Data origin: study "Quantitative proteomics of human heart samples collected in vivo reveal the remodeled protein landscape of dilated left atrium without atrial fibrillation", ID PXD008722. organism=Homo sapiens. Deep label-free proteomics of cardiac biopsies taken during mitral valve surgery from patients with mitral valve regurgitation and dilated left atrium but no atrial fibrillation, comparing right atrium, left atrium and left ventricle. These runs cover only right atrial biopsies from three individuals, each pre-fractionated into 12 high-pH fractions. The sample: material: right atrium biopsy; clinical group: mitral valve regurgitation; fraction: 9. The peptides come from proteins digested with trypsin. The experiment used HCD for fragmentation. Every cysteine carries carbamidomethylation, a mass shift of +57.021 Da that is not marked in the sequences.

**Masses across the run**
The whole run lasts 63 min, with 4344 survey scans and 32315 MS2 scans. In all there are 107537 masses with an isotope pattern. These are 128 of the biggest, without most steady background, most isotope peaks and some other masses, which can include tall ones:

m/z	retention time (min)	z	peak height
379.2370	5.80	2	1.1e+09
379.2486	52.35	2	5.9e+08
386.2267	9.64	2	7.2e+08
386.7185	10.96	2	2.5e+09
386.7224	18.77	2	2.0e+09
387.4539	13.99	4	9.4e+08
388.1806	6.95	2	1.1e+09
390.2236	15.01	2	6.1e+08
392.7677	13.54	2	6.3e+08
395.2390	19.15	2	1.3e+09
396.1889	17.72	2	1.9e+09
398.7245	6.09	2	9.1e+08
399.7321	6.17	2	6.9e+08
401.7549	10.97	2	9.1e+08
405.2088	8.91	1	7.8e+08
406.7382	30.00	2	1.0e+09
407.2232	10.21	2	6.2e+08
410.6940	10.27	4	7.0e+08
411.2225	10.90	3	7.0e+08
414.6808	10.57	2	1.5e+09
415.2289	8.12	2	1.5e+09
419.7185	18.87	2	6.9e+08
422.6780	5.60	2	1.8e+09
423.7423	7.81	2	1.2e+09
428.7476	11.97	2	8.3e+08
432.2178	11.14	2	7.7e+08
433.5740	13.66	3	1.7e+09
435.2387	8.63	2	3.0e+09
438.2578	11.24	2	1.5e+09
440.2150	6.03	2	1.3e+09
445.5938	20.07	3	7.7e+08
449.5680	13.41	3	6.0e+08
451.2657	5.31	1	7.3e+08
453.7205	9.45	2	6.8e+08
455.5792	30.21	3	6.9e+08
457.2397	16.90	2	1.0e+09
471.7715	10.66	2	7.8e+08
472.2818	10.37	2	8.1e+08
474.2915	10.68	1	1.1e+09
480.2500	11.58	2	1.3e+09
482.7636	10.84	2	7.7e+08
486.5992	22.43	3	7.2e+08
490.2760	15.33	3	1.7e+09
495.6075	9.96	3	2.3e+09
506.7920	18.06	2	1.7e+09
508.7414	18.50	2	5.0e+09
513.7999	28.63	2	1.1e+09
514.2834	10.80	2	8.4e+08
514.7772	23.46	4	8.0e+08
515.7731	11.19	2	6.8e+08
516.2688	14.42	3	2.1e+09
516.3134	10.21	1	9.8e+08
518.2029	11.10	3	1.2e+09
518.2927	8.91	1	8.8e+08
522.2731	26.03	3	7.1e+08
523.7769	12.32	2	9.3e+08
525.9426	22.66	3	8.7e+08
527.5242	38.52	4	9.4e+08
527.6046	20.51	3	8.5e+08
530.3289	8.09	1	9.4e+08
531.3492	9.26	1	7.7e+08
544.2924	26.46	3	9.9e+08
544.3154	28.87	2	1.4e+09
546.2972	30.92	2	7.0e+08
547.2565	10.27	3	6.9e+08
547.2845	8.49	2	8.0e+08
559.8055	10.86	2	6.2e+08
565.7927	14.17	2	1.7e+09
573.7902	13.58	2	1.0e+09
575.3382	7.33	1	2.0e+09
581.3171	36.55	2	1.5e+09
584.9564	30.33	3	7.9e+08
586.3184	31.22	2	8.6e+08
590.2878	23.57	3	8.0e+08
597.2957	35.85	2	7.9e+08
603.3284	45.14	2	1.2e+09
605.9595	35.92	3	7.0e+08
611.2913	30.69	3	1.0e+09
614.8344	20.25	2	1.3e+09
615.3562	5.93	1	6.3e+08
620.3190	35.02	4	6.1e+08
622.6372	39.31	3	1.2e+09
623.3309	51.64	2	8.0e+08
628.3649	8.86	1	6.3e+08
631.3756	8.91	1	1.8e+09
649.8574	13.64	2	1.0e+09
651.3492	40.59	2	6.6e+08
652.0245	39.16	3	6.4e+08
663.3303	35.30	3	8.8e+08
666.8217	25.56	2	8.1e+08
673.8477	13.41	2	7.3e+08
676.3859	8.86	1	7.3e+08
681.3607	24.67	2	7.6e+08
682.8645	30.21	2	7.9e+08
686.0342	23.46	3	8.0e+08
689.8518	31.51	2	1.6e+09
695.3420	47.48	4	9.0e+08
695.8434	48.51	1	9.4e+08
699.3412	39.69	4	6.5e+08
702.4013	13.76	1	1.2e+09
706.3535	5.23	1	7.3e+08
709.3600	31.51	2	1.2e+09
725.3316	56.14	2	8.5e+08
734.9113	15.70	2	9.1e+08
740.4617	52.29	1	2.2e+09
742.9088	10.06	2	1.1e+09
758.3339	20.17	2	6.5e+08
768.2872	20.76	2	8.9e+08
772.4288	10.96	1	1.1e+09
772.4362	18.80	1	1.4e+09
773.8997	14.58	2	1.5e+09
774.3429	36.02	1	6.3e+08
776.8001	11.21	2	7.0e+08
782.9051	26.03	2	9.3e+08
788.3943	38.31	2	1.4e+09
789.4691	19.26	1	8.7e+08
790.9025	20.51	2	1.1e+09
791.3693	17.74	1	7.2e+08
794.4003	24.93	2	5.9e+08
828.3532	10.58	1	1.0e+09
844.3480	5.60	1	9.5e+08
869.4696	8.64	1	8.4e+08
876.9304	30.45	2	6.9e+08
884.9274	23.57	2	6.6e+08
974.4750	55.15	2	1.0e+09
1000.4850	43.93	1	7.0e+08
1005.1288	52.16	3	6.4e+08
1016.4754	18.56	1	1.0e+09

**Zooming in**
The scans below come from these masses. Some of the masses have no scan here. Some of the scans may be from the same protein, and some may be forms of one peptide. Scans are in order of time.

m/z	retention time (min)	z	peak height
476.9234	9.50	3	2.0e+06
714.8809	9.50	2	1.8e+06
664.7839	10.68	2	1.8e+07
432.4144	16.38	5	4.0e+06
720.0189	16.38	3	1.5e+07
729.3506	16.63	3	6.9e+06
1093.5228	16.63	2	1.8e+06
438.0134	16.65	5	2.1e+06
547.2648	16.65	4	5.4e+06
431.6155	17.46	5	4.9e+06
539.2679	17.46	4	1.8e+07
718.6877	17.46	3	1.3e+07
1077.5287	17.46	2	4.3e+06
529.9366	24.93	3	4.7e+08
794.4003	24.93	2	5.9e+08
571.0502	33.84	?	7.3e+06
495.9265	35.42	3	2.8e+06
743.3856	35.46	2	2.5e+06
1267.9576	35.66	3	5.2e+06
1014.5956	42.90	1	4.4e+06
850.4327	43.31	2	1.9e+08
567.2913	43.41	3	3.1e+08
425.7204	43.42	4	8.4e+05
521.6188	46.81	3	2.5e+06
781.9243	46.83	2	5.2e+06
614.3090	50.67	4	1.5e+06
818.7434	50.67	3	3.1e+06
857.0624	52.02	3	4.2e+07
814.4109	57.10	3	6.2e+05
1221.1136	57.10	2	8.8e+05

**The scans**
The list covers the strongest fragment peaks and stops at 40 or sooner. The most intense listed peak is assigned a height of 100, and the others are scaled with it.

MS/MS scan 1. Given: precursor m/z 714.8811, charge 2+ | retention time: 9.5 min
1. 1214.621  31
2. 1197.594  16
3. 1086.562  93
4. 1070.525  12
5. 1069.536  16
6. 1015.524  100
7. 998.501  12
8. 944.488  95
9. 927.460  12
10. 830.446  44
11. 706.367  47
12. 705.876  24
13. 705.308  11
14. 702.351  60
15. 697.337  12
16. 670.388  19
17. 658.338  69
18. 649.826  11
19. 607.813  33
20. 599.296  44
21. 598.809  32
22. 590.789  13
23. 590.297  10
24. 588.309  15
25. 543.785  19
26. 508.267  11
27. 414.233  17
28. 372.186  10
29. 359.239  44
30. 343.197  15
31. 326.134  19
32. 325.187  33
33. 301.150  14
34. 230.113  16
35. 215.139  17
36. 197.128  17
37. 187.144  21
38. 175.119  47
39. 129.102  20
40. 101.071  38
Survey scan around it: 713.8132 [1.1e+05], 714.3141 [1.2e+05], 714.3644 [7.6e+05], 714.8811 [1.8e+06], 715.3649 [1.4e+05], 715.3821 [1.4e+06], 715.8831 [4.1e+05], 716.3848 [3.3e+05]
Assignments:
mz,ion
175.119,y1
359.239,y3
588.309,y5
702.351,y6
830.446,y7
944.488,y8
1015.524,y9
508.267,y9(2+)
1086.562,y10
543.785,y10(2+)
1214.621,y11
607.813,y11(2+)
658.338,y12(2+)
215.139,b2
343.197,b3
414.233,b4
1070.525,b10
927.460,y8-NH3
998.501,y9-NH3
1069.536,y10-NH3
1197.594,y11-NH3
598.809,y11-H2O(2+)
599.296,y11-NH3(2+)
649.826,y12-NH3(2+)
197.128,b2-H2O
325.187,b3-H2O
187.144,a2
705.876,prec-H2O(2+)
706.367,prec-NH3(2+)
230.113,TQ internal
301.150,TQA internal
372.186,TQAA internal
101.071,imm(Q)
Peptide call: LTQAANKNNDALR
Match confidence: very strong

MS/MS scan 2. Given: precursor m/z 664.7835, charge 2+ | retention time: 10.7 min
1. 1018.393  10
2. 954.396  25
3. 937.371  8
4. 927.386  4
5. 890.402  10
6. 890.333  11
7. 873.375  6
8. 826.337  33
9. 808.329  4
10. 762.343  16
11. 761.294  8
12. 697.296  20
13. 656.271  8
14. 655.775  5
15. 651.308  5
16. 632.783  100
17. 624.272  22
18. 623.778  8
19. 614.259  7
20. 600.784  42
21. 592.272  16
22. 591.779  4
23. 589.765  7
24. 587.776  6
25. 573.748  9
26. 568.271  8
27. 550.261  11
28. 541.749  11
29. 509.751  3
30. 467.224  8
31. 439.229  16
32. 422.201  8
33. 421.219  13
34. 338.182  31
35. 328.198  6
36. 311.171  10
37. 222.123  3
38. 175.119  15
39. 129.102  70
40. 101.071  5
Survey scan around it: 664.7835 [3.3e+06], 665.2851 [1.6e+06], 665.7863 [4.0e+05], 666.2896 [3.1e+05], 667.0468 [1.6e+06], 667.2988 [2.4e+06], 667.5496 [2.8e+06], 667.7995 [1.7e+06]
Assignments:
mz,ion
175.119,y1
338.182,y2
467.224,y3
614.259,y4
761.294,y5
890.333,y6
1018.393,y7
573.748,y8(2+)
311.171,b3
439.229,b4
568.271,b5
826.337,y6-CH4SO
954.396,y7-CH4SO
541.749,y8-CH4SO(2+)
421.219,b4-H2O
422.201,b4-NH3
550.261,b5-H2O
651.308,b6-CH4SO
697.296,b6-H2O
927.386,b8-CH4SO
632.783,prec-CH4SO(2+)
655.775,prec-H2O(2+)
656.271,prec-NH3(2+)
328.198,AKQ internal
101.071,imm(Q)
Peptide call: (pyro)-QAKQEM(ox)M(ox)EYR
Match confidence: very strong

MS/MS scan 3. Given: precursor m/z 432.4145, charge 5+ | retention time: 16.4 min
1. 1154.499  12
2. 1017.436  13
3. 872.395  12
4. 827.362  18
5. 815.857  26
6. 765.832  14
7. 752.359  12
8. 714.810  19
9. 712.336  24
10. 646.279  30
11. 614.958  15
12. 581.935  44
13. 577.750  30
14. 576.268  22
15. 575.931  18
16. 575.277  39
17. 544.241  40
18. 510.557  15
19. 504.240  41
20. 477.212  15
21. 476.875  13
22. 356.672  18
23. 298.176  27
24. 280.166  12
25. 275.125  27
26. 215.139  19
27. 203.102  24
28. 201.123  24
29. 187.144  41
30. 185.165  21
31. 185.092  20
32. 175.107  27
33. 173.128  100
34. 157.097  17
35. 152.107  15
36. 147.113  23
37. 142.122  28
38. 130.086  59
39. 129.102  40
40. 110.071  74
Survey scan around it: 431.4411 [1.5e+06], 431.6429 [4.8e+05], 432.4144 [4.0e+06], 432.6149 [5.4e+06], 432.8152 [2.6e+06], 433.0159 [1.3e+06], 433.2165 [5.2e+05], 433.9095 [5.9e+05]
Assignments:
mz,ion
147.113,y1
504.240,y5
575.277,y6
712.336,y7
356.672,y7(2+)
827.362,y8
1017.436,y9
1154.499,y10
577.750,y10(2+)
646.279,y11(2+)
714.810,y12(2+)
476.875,y12(3+)
510.557,y13(3+)
815.857,y14(2+)
544.241,y14(3+)
872.395,y15(2+)
581.935,y15(3+)
614.958,y16(3+)
215.139,b2
129.102,y1-H2O
130.086,y1-NH3
298.176,b3-H2O
187.144,a2
173.128,TV-CO internal
175.107,TT-CO internal
185.092,TT-H2O internal
201.123,TV internal
203.102,TT internal
275.125,HH internal
110.071,imm(H)
477.212,y12(3+)+i
Peptide call: LTTVLTTHHHW(kyn)DHAGGNEK
Match confidence: strong

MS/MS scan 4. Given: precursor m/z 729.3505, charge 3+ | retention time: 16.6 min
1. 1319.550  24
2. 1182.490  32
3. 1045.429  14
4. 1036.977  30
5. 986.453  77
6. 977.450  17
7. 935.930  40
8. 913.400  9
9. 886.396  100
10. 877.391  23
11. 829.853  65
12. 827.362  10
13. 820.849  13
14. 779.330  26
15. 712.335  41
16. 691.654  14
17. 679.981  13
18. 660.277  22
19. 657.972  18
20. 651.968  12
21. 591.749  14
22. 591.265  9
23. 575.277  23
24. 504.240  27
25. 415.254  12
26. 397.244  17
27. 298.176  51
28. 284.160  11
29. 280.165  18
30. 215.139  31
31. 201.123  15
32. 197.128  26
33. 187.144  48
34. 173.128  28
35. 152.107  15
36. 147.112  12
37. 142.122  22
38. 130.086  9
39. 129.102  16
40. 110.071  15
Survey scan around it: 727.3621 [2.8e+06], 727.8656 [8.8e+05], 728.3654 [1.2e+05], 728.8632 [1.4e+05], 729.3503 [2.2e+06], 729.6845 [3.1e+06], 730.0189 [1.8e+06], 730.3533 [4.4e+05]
Compared with scan 3, the neutral mass is about 27.99 Da heavier. Recurring here: that scan's b2, y1, y5, y6, y7 and y8. Shifted by that mass, divided by the ion's charge: that scan's y9 to 1045.429, y10 to 1182.490, y10(2+) to 591.749, y11(2+) to 660.277, y14(2+) to 829.853.
Assignments:
mz,ion
147.112,y1
504.240,y5
575.277,y6
712.335,y7
827.362,y8
1045.429,y9
1182.490,y10
591.749,y10(2+)
1319.550,y11
660.277,y11(2+)
779.330,y13(2+)
829.853,y14(2+)
886.396,y15(2+)
935.930,y16(2+)
986.453,y17(2+)
657.972,y17(3+)
1036.977,y18(2+)
691.654,y18(3+)
215.139,b2
415.254,b4
129.102,y1-H2O
130.086,y1-NH3
820.849,y14-H2O(2+)
877.391,y15-H2O(2+)
977.450,y17-H2O(2+)
197.128,b2-H2O
298.176,b3-H2O
397.244,b4-H2O
187.144,a2
173.128,TV-CO internal
201.123,TV internal
110.071,imm(H)
Peptide call: LTTVLTTHHHW(diox)DHAGGNEK
Match confidence: strong

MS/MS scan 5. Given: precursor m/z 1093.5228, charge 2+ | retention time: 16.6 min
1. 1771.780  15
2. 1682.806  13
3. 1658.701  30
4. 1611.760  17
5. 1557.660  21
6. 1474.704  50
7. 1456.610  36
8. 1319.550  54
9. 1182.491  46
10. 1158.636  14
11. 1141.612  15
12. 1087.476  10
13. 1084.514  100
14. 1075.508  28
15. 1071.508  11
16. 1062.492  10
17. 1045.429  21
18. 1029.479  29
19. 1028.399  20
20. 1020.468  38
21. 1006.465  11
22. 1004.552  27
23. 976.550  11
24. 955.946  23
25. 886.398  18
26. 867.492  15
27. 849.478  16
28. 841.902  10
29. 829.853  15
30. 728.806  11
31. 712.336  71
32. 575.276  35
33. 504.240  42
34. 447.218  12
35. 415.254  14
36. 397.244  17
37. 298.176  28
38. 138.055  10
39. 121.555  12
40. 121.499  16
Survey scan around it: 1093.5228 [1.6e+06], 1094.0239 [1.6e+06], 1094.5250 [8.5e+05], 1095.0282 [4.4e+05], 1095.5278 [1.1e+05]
Same neutral mass as scan 4, at another charge and at about the same time. The peaks in common include scan 4's y5, y6, y7, y9, y10, y11, y14(2+) and y15(2+).
Assignments:
mz,ion
447.218,y4
504.240,y5
575.276,y6
712.336,y7
1045.429,y9
1182.491,y10
1319.550,y11
1456.610,y12
728.806,y12(2+)
1557.660,y13
1658.701,y14
829.853,y14(2+)
1771.780,y15
886.398,y15(2+)
415.254,b4
867.492,b8
1004.552,b9
1141.612,b10
1474.704,b12
1611.760,b13
1682.806,b14
841.902,b14(2+)
955.946,b17(2+)
1020.468,b18(2+)
1028.399,y9-NH3
298.176,b3-H2O
397.244,b4-H2O
849.478,b8-H2O
976.550,a9
1084.514,prec-H2O(2+)
Peptide call: LTTVLTTHHHW(diox)DHAGGNEK
Match confidence: strong

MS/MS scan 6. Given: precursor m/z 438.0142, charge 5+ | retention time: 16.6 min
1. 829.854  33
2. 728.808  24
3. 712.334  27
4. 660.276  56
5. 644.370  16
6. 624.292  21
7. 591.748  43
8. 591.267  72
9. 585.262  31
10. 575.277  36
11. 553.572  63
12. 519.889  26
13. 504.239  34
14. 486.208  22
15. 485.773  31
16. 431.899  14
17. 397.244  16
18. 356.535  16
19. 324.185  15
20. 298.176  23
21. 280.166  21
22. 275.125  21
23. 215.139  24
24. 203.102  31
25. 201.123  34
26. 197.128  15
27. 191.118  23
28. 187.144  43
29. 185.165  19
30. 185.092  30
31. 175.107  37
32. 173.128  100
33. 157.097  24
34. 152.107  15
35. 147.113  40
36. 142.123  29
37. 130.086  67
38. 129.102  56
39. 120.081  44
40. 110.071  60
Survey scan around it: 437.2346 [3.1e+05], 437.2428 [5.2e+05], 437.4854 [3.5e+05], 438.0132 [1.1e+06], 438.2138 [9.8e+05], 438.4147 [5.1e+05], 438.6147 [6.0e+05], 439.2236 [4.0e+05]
Same neutral mass as scan 5, in a different charge state and at about the same time. Shared peaks include scan 5's y5, y6, y7, y12(2+) and y14(2+).
Assignments:
mz,ion
147.113,y1
504.239,y5
575.277,y6
712.334,y7
591.748,y10(2+)
660.276,y11(2+)
728.808,y12(2+)
486.208,y12(3+)
519.889,y13(3+)
829.854,y14(2+)
553.572,y14(3+)
591.267,y15(3+)
624.292,y16(3+)
215.139,b2
129.102,y1-H2O
130.086,y1-NH3
197.128,b2-H2O
298.176,b3-H2O
397.244,b4-H2O
187.144,a2
173.128,TV-CO internal
175.107,TT-CO internal
185.092,TT-H2O internal
201.123,TV internal
203.102,TT internal
275.125,HH internal
110.071,imm(H)
Peptide call: LTTVLTTHHHW(diox)DHAGGNEK
Match confidence: strong

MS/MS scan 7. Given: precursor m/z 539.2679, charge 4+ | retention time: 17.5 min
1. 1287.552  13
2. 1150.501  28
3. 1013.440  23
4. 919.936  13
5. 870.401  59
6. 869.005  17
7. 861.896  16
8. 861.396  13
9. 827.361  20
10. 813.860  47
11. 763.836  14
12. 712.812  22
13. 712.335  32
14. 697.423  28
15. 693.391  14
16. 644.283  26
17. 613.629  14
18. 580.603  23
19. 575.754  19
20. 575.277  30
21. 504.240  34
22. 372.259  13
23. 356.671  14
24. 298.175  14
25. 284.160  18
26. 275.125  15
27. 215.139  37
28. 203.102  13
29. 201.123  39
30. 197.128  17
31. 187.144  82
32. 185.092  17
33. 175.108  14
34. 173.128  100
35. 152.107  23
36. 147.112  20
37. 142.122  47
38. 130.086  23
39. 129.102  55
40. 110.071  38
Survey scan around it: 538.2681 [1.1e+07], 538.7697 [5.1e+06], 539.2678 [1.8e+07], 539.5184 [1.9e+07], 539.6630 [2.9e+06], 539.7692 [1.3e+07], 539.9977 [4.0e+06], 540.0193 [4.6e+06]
Compared with scan 3, the neutral mass is about 3.99 Da lighter. Shared peaks include that scan's b2, y1, y5, y6, y7, y7(2+) and y8. Shifted by that mass, divided by the ion's charge: scan 3's y9 to 1013.440, y10 to 1150.501, y10(2+) to 575.754, y11(2+) to 644.283, y12(2+) to 712.812.
Assignments:
mz,ion
147.112,y1
504.240,y5
575.277,y6
712.335,y7
356.671,y7(2+)
827.361,y8
1013.440,y9
1150.501,y10
575.754,y10(2+)
1287.552,y11
644.283,y11(2+)
712.812,y12(2+)
813.860,y14(2+)
870.401,y15(2+)
580.603,y15(3+)
919.936,y16(2+)
613.629,y16(3+)
215.139,b2
129.102,y1-H2O
130.086,y1-NH3
861.396,y15-H2O(2+)
197.128,b2-H2O
298.175,b3-H2O
187.144,a2
173.128,TV-CO internal
175.108,TT-CO internal
185.092,TT-H2O internal
201.123,TV internal
203.102,TT internal
275.125,HH internal
110.071,imm(H)
861.896,y15-H2O(2+)+i
Peptide call: LTTVLTTHHHWDHAGGNEK
Match confidence: very strong

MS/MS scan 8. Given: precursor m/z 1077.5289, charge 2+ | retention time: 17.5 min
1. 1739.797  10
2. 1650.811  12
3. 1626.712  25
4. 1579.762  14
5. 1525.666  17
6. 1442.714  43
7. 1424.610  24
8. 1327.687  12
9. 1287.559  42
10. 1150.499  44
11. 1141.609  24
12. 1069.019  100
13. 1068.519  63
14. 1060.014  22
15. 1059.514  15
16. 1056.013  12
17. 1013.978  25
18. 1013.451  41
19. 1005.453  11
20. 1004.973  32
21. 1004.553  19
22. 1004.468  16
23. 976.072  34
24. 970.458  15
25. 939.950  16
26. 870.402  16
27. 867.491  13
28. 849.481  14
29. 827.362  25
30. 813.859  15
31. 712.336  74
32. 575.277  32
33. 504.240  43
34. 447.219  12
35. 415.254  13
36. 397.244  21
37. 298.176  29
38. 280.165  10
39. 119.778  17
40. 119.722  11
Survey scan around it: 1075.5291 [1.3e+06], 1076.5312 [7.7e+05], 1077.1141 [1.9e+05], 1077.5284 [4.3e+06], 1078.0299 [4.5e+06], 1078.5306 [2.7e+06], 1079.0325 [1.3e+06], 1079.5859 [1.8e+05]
Same neutral mass as scan 7, at another charge and at about the same time. The peaks in common include that scan's y6, y7, y8, y9, y10, y11, y14(2+) and y15(2+).
Assignments:
mz,ion
447.219,y4
504.240,y5
575.277,y6
712.336,y7
827.362,y8
1013.451,y9
1150.499,y10
1287.559,y11
1424.610,y12
1525.666,y13
1626.712,y14
813.859,y14(2+)
1739.797,y15
870.402,y15(2+)
970.458,y17(2+)
415.254,b4
867.491,b8
1004.553,b9
1141.609,b10
1327.687,b11
1442.714,b12
1579.762,b13
1650.811,b14
939.950,b17(2+)
1004.468,b18(2+)
298.176,b3-H2O
397.244,b4-H2O
849.481,b8-H2O
1068.519,prec-H2O(2+)
1069.019,prec-NH3(2+)
1004.973,b18(2+)+i
Peptide call: LTTVLTTHHHWDHAGGNEK
Match confidence: very strong

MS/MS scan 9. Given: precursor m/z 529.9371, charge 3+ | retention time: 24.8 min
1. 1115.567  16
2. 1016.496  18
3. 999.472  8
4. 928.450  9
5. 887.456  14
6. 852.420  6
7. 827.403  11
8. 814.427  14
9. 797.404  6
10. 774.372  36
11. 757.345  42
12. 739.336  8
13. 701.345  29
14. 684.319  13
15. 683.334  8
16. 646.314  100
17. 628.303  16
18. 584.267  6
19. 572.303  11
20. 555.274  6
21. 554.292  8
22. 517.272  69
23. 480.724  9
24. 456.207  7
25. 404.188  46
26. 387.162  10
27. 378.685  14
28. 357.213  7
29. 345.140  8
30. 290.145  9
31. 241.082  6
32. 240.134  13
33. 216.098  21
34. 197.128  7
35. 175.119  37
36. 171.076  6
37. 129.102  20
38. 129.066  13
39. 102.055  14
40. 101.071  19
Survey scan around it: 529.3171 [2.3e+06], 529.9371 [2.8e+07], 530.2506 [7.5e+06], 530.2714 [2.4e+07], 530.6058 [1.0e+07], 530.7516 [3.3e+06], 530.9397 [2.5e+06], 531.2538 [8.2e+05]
Assignments:
mz,ion
175.119,y1
290.145,y2
404.188,y3
517.272,y4
646.314,y5
774.372,y6
887.456,y7
1016.496,y8
1115.567,y9
216.098,b2
345.140,b3
572.303,b5
701.345,b6
814.427,b7
387.162,y3-NH3
628.303,y5-H2O
757.345,y6-NH3
378.685,y6-H2O(2+)
999.472,y8-NH3
456.207,b4-NH3
554.292,b5-H2O
555.274,b5-NH3
683.334,b6-H2O
684.319,b6-NH3
797.404,b7-NH3
357.213,EKV internal
101.071,imm(Q)
102.055,imm(E)
Peptide call: TNEKVELQELNDR
Match confidence: very strong

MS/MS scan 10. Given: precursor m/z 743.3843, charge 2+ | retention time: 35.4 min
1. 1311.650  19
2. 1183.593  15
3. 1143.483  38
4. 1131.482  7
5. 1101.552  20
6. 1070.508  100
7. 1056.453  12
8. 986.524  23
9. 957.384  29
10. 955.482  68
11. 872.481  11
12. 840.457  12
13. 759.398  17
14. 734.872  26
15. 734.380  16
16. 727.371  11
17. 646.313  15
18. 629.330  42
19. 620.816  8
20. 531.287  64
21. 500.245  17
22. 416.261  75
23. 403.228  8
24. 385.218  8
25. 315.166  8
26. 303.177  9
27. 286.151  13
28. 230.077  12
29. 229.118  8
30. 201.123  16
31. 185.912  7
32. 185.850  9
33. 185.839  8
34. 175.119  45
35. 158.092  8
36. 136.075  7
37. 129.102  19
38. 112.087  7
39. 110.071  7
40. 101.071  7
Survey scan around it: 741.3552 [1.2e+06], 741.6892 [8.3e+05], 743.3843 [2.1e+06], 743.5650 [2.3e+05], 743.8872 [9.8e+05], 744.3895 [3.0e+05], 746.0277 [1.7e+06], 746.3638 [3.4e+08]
Assignments:
mz,ion
175.119,y1
303.177,y2
416.261,y3
531.287,y4
646.313,y5
759.398,y6
872.481,y7
986.524,y8
1101.552,y9
629.330,y10(2+)
229.118,b2
385.218,b3
500.245,b4
727.371,b6
840.457,b7
955.482,b8
1070.508,b9
1183.593,b10
1311.650,b11
158.092,y1-NH3
286.151,y2-NH3
620.816,y10-NH3(2+)
201.123,a2
734.380,prec-H2O(2+)
734.872,prec-NH3(2+)
230.077,DN internal
101.071,imm(Q)
112.087,imm(R-NH3)
Peptide call: VERDNLLDDLQR
Match confidence: very strong

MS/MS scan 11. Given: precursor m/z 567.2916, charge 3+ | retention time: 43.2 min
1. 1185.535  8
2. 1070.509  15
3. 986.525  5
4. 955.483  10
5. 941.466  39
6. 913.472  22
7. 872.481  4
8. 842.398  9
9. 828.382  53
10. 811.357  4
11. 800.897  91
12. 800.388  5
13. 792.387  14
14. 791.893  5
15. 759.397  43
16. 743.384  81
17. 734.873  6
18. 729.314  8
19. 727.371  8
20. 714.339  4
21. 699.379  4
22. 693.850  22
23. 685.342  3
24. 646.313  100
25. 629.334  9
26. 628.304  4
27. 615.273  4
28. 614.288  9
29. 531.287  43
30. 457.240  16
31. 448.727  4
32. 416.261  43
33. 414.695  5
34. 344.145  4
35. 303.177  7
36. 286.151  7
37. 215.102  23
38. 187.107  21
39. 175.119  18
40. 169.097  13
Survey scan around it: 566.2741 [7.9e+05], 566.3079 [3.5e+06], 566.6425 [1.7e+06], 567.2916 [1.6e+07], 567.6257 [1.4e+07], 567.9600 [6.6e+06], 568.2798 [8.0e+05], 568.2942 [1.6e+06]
Against scan 10, this peptide measures about 214.10 Da heavier. Shared peaks include scan 10's y2, y3, y4, y5, y6, y7, y8 and y10(2+). Moved by the same mass: that scan's b4 to 714.339 (b6 here), b6 to 941.466 (b8 here).
Assignments:
mz,ion
175.119,y1
303.177,y2
416.261,y3
531.287,y4
646.313,y5
759.397,y6
872.481,y7
986.525,y8
629.334,y10(2+)
693.850,y11(2+)
743.384,y12(2+)
800.897,y13(2+)
215.102,b2
714.339,b6
828.382,b7
414.695,b7(2+)
941.466,b8
286.151,y2-NH3
628.304,y5-H2O
685.342,y11-NH3(2+)
734.873,y12-NH3(2+)
791.893,y13-H2O(2+)
792.387,y13-NH3(2+)
811.357,b7-NH3
187.107,a2
800.388,a7
913.472,a8
344.145,DVE internal
Peptide call: VDVERDNLLDDLQR
Match confidence: very strong

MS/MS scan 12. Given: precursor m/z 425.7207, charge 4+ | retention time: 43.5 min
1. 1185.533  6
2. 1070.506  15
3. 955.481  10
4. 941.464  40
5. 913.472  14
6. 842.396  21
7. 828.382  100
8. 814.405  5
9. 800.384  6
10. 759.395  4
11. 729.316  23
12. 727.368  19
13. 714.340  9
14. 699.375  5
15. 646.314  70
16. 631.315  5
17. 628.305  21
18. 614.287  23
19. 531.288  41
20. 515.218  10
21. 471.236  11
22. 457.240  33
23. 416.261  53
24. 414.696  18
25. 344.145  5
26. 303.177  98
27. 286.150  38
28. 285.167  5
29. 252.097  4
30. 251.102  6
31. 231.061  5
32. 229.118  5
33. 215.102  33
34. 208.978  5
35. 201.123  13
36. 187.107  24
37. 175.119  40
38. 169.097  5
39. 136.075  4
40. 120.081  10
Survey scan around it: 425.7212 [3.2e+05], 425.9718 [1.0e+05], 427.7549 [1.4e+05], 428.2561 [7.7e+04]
Same neutral mass as scan 11, at another charge and at about the same time. The peaks in common include scan 11's b7(2+), b8, y1, y2, y3, y4, y5 and y6.
Assignments:
mz,ion
175.119,y1
303.177,y2
416.261,y3
531.288,y4
646.314,y5
759.395,y6
215.102,b2
714.340,b6
828.382,b7
414.696,b7(2+)
941.464,b8
471.236,b8(2+)
285.167,y2-H2O
286.150,y2-NH3
628.305,y5-H2O
187.107,a2
800.384,a7
913.472,a8
201.123,VE-CO internal
229.118,VE internal
231.061,DD internal
344.145,DVE internal
515.218,ERDN internal
Peptide call: VDVERDNLLDDLQR
Match confidence: very strong

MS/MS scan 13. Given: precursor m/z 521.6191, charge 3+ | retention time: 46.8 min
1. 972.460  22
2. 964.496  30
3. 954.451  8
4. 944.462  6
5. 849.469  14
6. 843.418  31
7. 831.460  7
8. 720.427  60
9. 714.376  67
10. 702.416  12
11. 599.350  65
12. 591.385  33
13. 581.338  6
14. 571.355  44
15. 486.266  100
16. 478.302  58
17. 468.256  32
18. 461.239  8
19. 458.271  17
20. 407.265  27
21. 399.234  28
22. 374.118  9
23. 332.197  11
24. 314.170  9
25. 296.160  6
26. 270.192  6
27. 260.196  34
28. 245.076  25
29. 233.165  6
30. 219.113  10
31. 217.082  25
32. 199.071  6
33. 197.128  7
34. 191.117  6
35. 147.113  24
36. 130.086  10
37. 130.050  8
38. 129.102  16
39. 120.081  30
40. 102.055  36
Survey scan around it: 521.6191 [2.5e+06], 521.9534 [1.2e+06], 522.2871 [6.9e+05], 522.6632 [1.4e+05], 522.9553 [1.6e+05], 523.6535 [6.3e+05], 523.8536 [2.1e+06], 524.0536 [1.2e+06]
Assignments:
mz,ion
147.113,y1
260.196,y2
407.265,y3
478.302,y4
591.385,y5
720.427,y6
849.469,y7
964.496,y8
270.192,b2
399.234,b3
486.266,b4
599.350,b5
714.376,b6
843.418,b7
972.460,b8
129.102,y1-H2O
130.086,y1-NH3
702.416,y6-H2O
831.460,y7-H2O
191.117,b3-H2O(2+)
468.256,b4-H2O
581.338,b5-H2O
954.451,b8-H2O
458.271,a4
571.355,a5
944.462,a8
199.071,ES-H2O internal
217.082,ES internal
219.113,AF internal
245.076,N(deam)E internal
296.160,EIA-H2O internal
314.170,EIA internal
332.197,IAF internal
374.118,N(deam)EE internal
461.239,EIAF internal
102.055,imm(E)
120.081,imm(F)
Peptide call: RIESLN(deam)EEIAFLK
Match confidence: very strong

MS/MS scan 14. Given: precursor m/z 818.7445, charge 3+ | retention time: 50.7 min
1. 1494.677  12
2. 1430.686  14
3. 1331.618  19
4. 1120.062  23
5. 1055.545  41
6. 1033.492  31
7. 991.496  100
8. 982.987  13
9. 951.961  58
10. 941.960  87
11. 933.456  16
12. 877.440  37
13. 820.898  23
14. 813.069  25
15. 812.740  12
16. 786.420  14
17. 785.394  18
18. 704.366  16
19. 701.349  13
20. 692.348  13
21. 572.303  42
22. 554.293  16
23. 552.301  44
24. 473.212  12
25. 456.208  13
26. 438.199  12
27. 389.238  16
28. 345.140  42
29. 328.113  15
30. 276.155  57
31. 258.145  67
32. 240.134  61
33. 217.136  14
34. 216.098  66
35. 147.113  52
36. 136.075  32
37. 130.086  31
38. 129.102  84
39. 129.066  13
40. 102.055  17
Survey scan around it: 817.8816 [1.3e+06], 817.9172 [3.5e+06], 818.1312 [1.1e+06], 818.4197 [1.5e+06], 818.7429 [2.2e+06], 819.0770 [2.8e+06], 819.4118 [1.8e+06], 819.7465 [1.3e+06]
Against scan 9, the neutral mass is about 866.42 Da heavier. Shared peaks include scan 9's b2, b3, b5 and b6.
Assignments:
mz,ion
147.113,y1
276.155,y2
389.238,y3
552.301,y4
692.348,y11(2+)
820.898,y13(2+)
877.440,y14(2+)
941.960,y15(2+)
991.496,y16(2+)
1055.545,y17(2+)
1120.062,y18(2+)
216.098,b2
345.140,b3
572.303,b5
701.349,b6
785.394,b13(2+)
951.961,b16(2+)
1033.492,b17(2+)
129.102,y1-H2O
130.086,y1-NH3
258.145,y2-H2O
933.456,y15-NH3(2+)
982.987,y16-NH3(2+)
328.113,b3-NH3
456.208,b4-NH3
554.293,b5-H2O
812.740,prec-H2O(3+)
813.069,prec-NH3(3+)
102.055,imm(E)
136.075,imm(Y)
Peptide call: TNEKVELQELNDRFAN(deam)YIEK
Match confidence: strong

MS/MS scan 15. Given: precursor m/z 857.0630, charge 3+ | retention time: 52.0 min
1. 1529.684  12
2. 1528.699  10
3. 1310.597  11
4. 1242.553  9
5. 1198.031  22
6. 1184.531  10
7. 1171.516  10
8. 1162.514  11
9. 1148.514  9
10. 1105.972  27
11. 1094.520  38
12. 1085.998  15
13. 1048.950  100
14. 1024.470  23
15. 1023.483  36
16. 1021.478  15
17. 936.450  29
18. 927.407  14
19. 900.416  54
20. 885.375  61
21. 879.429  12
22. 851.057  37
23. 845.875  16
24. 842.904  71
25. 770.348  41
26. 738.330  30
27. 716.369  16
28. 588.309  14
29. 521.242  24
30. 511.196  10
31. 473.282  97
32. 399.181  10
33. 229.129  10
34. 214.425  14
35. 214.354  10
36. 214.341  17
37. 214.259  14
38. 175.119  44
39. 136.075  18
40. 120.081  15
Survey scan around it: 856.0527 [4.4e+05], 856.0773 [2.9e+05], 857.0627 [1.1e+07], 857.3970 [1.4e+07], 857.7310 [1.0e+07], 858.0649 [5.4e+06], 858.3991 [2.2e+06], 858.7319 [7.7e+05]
Assignments:
mz,ion
175.119,y1
473.282,y4
588.309,y5
716.369,y6
879.429,y7
936.450,y8
1023.483,y9
1094.520,y10
1310.597,y12
1528.699,y14
842.904,y15(2+)
900.416,y16(2+)
1021.478,y18(2+)
1085.998,y19(2+)
399.181,b3
770.348,b6
885.375,b7
521.242,b8(2+)
738.330,b12(2+)
845.875,b15(2+)
927.407,b16(2+)
1048.950,b18(2+)
1105.972,b19(2+)
1162.514,b20(2+)
1198.031,b21(2+)
229.129,y2-NH3
511.196,b4-NH3
1171.516,b9-NH3
1242.553,b10-NH3
851.057,prec-H2O(3+)
120.081,imm(F)
136.075,imm(Y)
Peptide call: (pyro)-QMRELEDRFASEASGYQDNIAR
Match confidence: very strong

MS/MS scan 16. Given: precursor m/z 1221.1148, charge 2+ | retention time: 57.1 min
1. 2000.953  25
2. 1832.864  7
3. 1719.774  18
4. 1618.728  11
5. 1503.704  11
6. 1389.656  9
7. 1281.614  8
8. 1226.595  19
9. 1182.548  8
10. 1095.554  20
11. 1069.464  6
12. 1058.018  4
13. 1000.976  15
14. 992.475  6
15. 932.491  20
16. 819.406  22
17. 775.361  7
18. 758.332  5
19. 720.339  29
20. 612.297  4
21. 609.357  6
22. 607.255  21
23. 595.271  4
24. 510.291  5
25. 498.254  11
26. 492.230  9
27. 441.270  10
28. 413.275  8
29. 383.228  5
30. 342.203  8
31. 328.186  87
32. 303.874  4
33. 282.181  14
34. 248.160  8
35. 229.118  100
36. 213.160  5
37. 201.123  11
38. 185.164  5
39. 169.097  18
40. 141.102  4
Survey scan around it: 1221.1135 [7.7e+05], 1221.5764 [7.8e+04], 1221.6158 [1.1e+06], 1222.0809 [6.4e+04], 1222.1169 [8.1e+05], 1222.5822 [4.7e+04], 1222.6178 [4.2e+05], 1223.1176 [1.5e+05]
Assignments:
mz,ion
248.160,y2
492.230,y4
607.255,y5
720.339,y6
819.406,y7
932.491,y8
1095.554,y9
1226.595,y10
1389.656,y11
1503.704,y12
1618.728,y13
1719.774,y14
1832.864,y15
2000.953,y17
1000.976,y17(2+)
229.118,b2
328.186,b3
441.270,b4
609.357,b6
201.123,a2
413.275,a4
141.102,PA-CO internal
169.097,PA internal
185.164,VL-CO internal
213.160,VL internal
282.181,LPA internal
342.203,EVL internal
383.228,PALT internal
498.254,PALTD internal
612.297,PALTDN internal
Peptide call: VEVLPALTDNYMYLVIDDETK
Match confidence: very strong

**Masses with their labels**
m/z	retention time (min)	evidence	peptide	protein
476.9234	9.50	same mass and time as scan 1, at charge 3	LTQAANKNNDALR	DES
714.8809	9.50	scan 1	LTQAANKNNDALR	DES
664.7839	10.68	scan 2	(pyro)-QAKQEM(ox)M(ox)EYR	DES
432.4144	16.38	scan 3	LTTVLTTHHHW(kyn)DHAGGNEK	HAGH
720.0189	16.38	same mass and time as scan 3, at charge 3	LTTVLTTHHHW(kyn)DHAGGNEK	HAGH
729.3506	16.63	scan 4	LTTVLTTHHHW(diox)DHAGGNEK	HAGH
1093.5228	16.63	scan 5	LTTVLTTHHHW(diox)DHAGGNEK	HAGH
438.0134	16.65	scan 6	LTTVLTTHHHW(diox)DHAGGNEK	HAGH
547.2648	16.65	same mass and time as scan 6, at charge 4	LTTVLTTHHHW(diox)DHAGGNEK	HAGH
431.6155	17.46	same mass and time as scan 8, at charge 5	LTTVLTTHHHWDHAGGNEK	HAGH
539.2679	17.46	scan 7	LTTVLTTHHHWDHAGGNEK	HAGH
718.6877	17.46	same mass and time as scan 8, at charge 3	LTTVLTTHHHWDHAGGNEK	HAGH
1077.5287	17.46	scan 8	LTTVLTTHHHWDHAGGNEK	HAGH
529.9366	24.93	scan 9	TNEKVELQELNDR	DES (or a close relative)
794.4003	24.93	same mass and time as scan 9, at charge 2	TNEKVELQELNDR	DES (or a close relative)
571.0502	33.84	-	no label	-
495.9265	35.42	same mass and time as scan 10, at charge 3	VERDNLLDDLQR	DES
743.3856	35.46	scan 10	VERDNLLDDLQR	DES
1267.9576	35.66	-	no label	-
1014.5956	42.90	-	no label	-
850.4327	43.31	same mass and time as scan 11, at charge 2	VDVERDNLLDDLQR	DES
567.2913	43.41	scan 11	VDVERDNLLDDLQR	DES
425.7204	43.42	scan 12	VDVERDNLLDDLQR	DES
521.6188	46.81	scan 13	RIESLN(deam)EEIAFLK	DES
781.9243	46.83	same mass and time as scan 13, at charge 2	RIESLN(deam)EEIAFLK	DES
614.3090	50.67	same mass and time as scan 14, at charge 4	TNEKVELQELNDRFAN(deam)YIEK	DES
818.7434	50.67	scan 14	TNEKVELQELNDRFAN(deam)YIEK	DES
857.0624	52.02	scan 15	(pyro)-QMRELEDRFASEASGYQDNIAR	DES
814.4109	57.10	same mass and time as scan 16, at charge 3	VEVLPALTDNYMYLVIDDETK	HAGH
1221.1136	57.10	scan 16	VEVLPALTDNYMYLVIDDETK	HAGH

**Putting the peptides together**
- Scans 1, 2, 9, 10, 11, 12, 13, 14 and 15: 8 peptides of Desmin (DES, P17661). These scans cover residues 106-125, 176-189, 228-240, 303-325 and 348-369 of its 470 residues. 1 of the peptides could also come from a close relative.
- Scans 3, 4, 5, 6, 7, 8 and 16: 2 peptides of Hydroxyacylglutathione hydrolase, mitochondrial (HAGH, Q16775). These scans cover residues 51-71 and 95-113 of its 308 residues.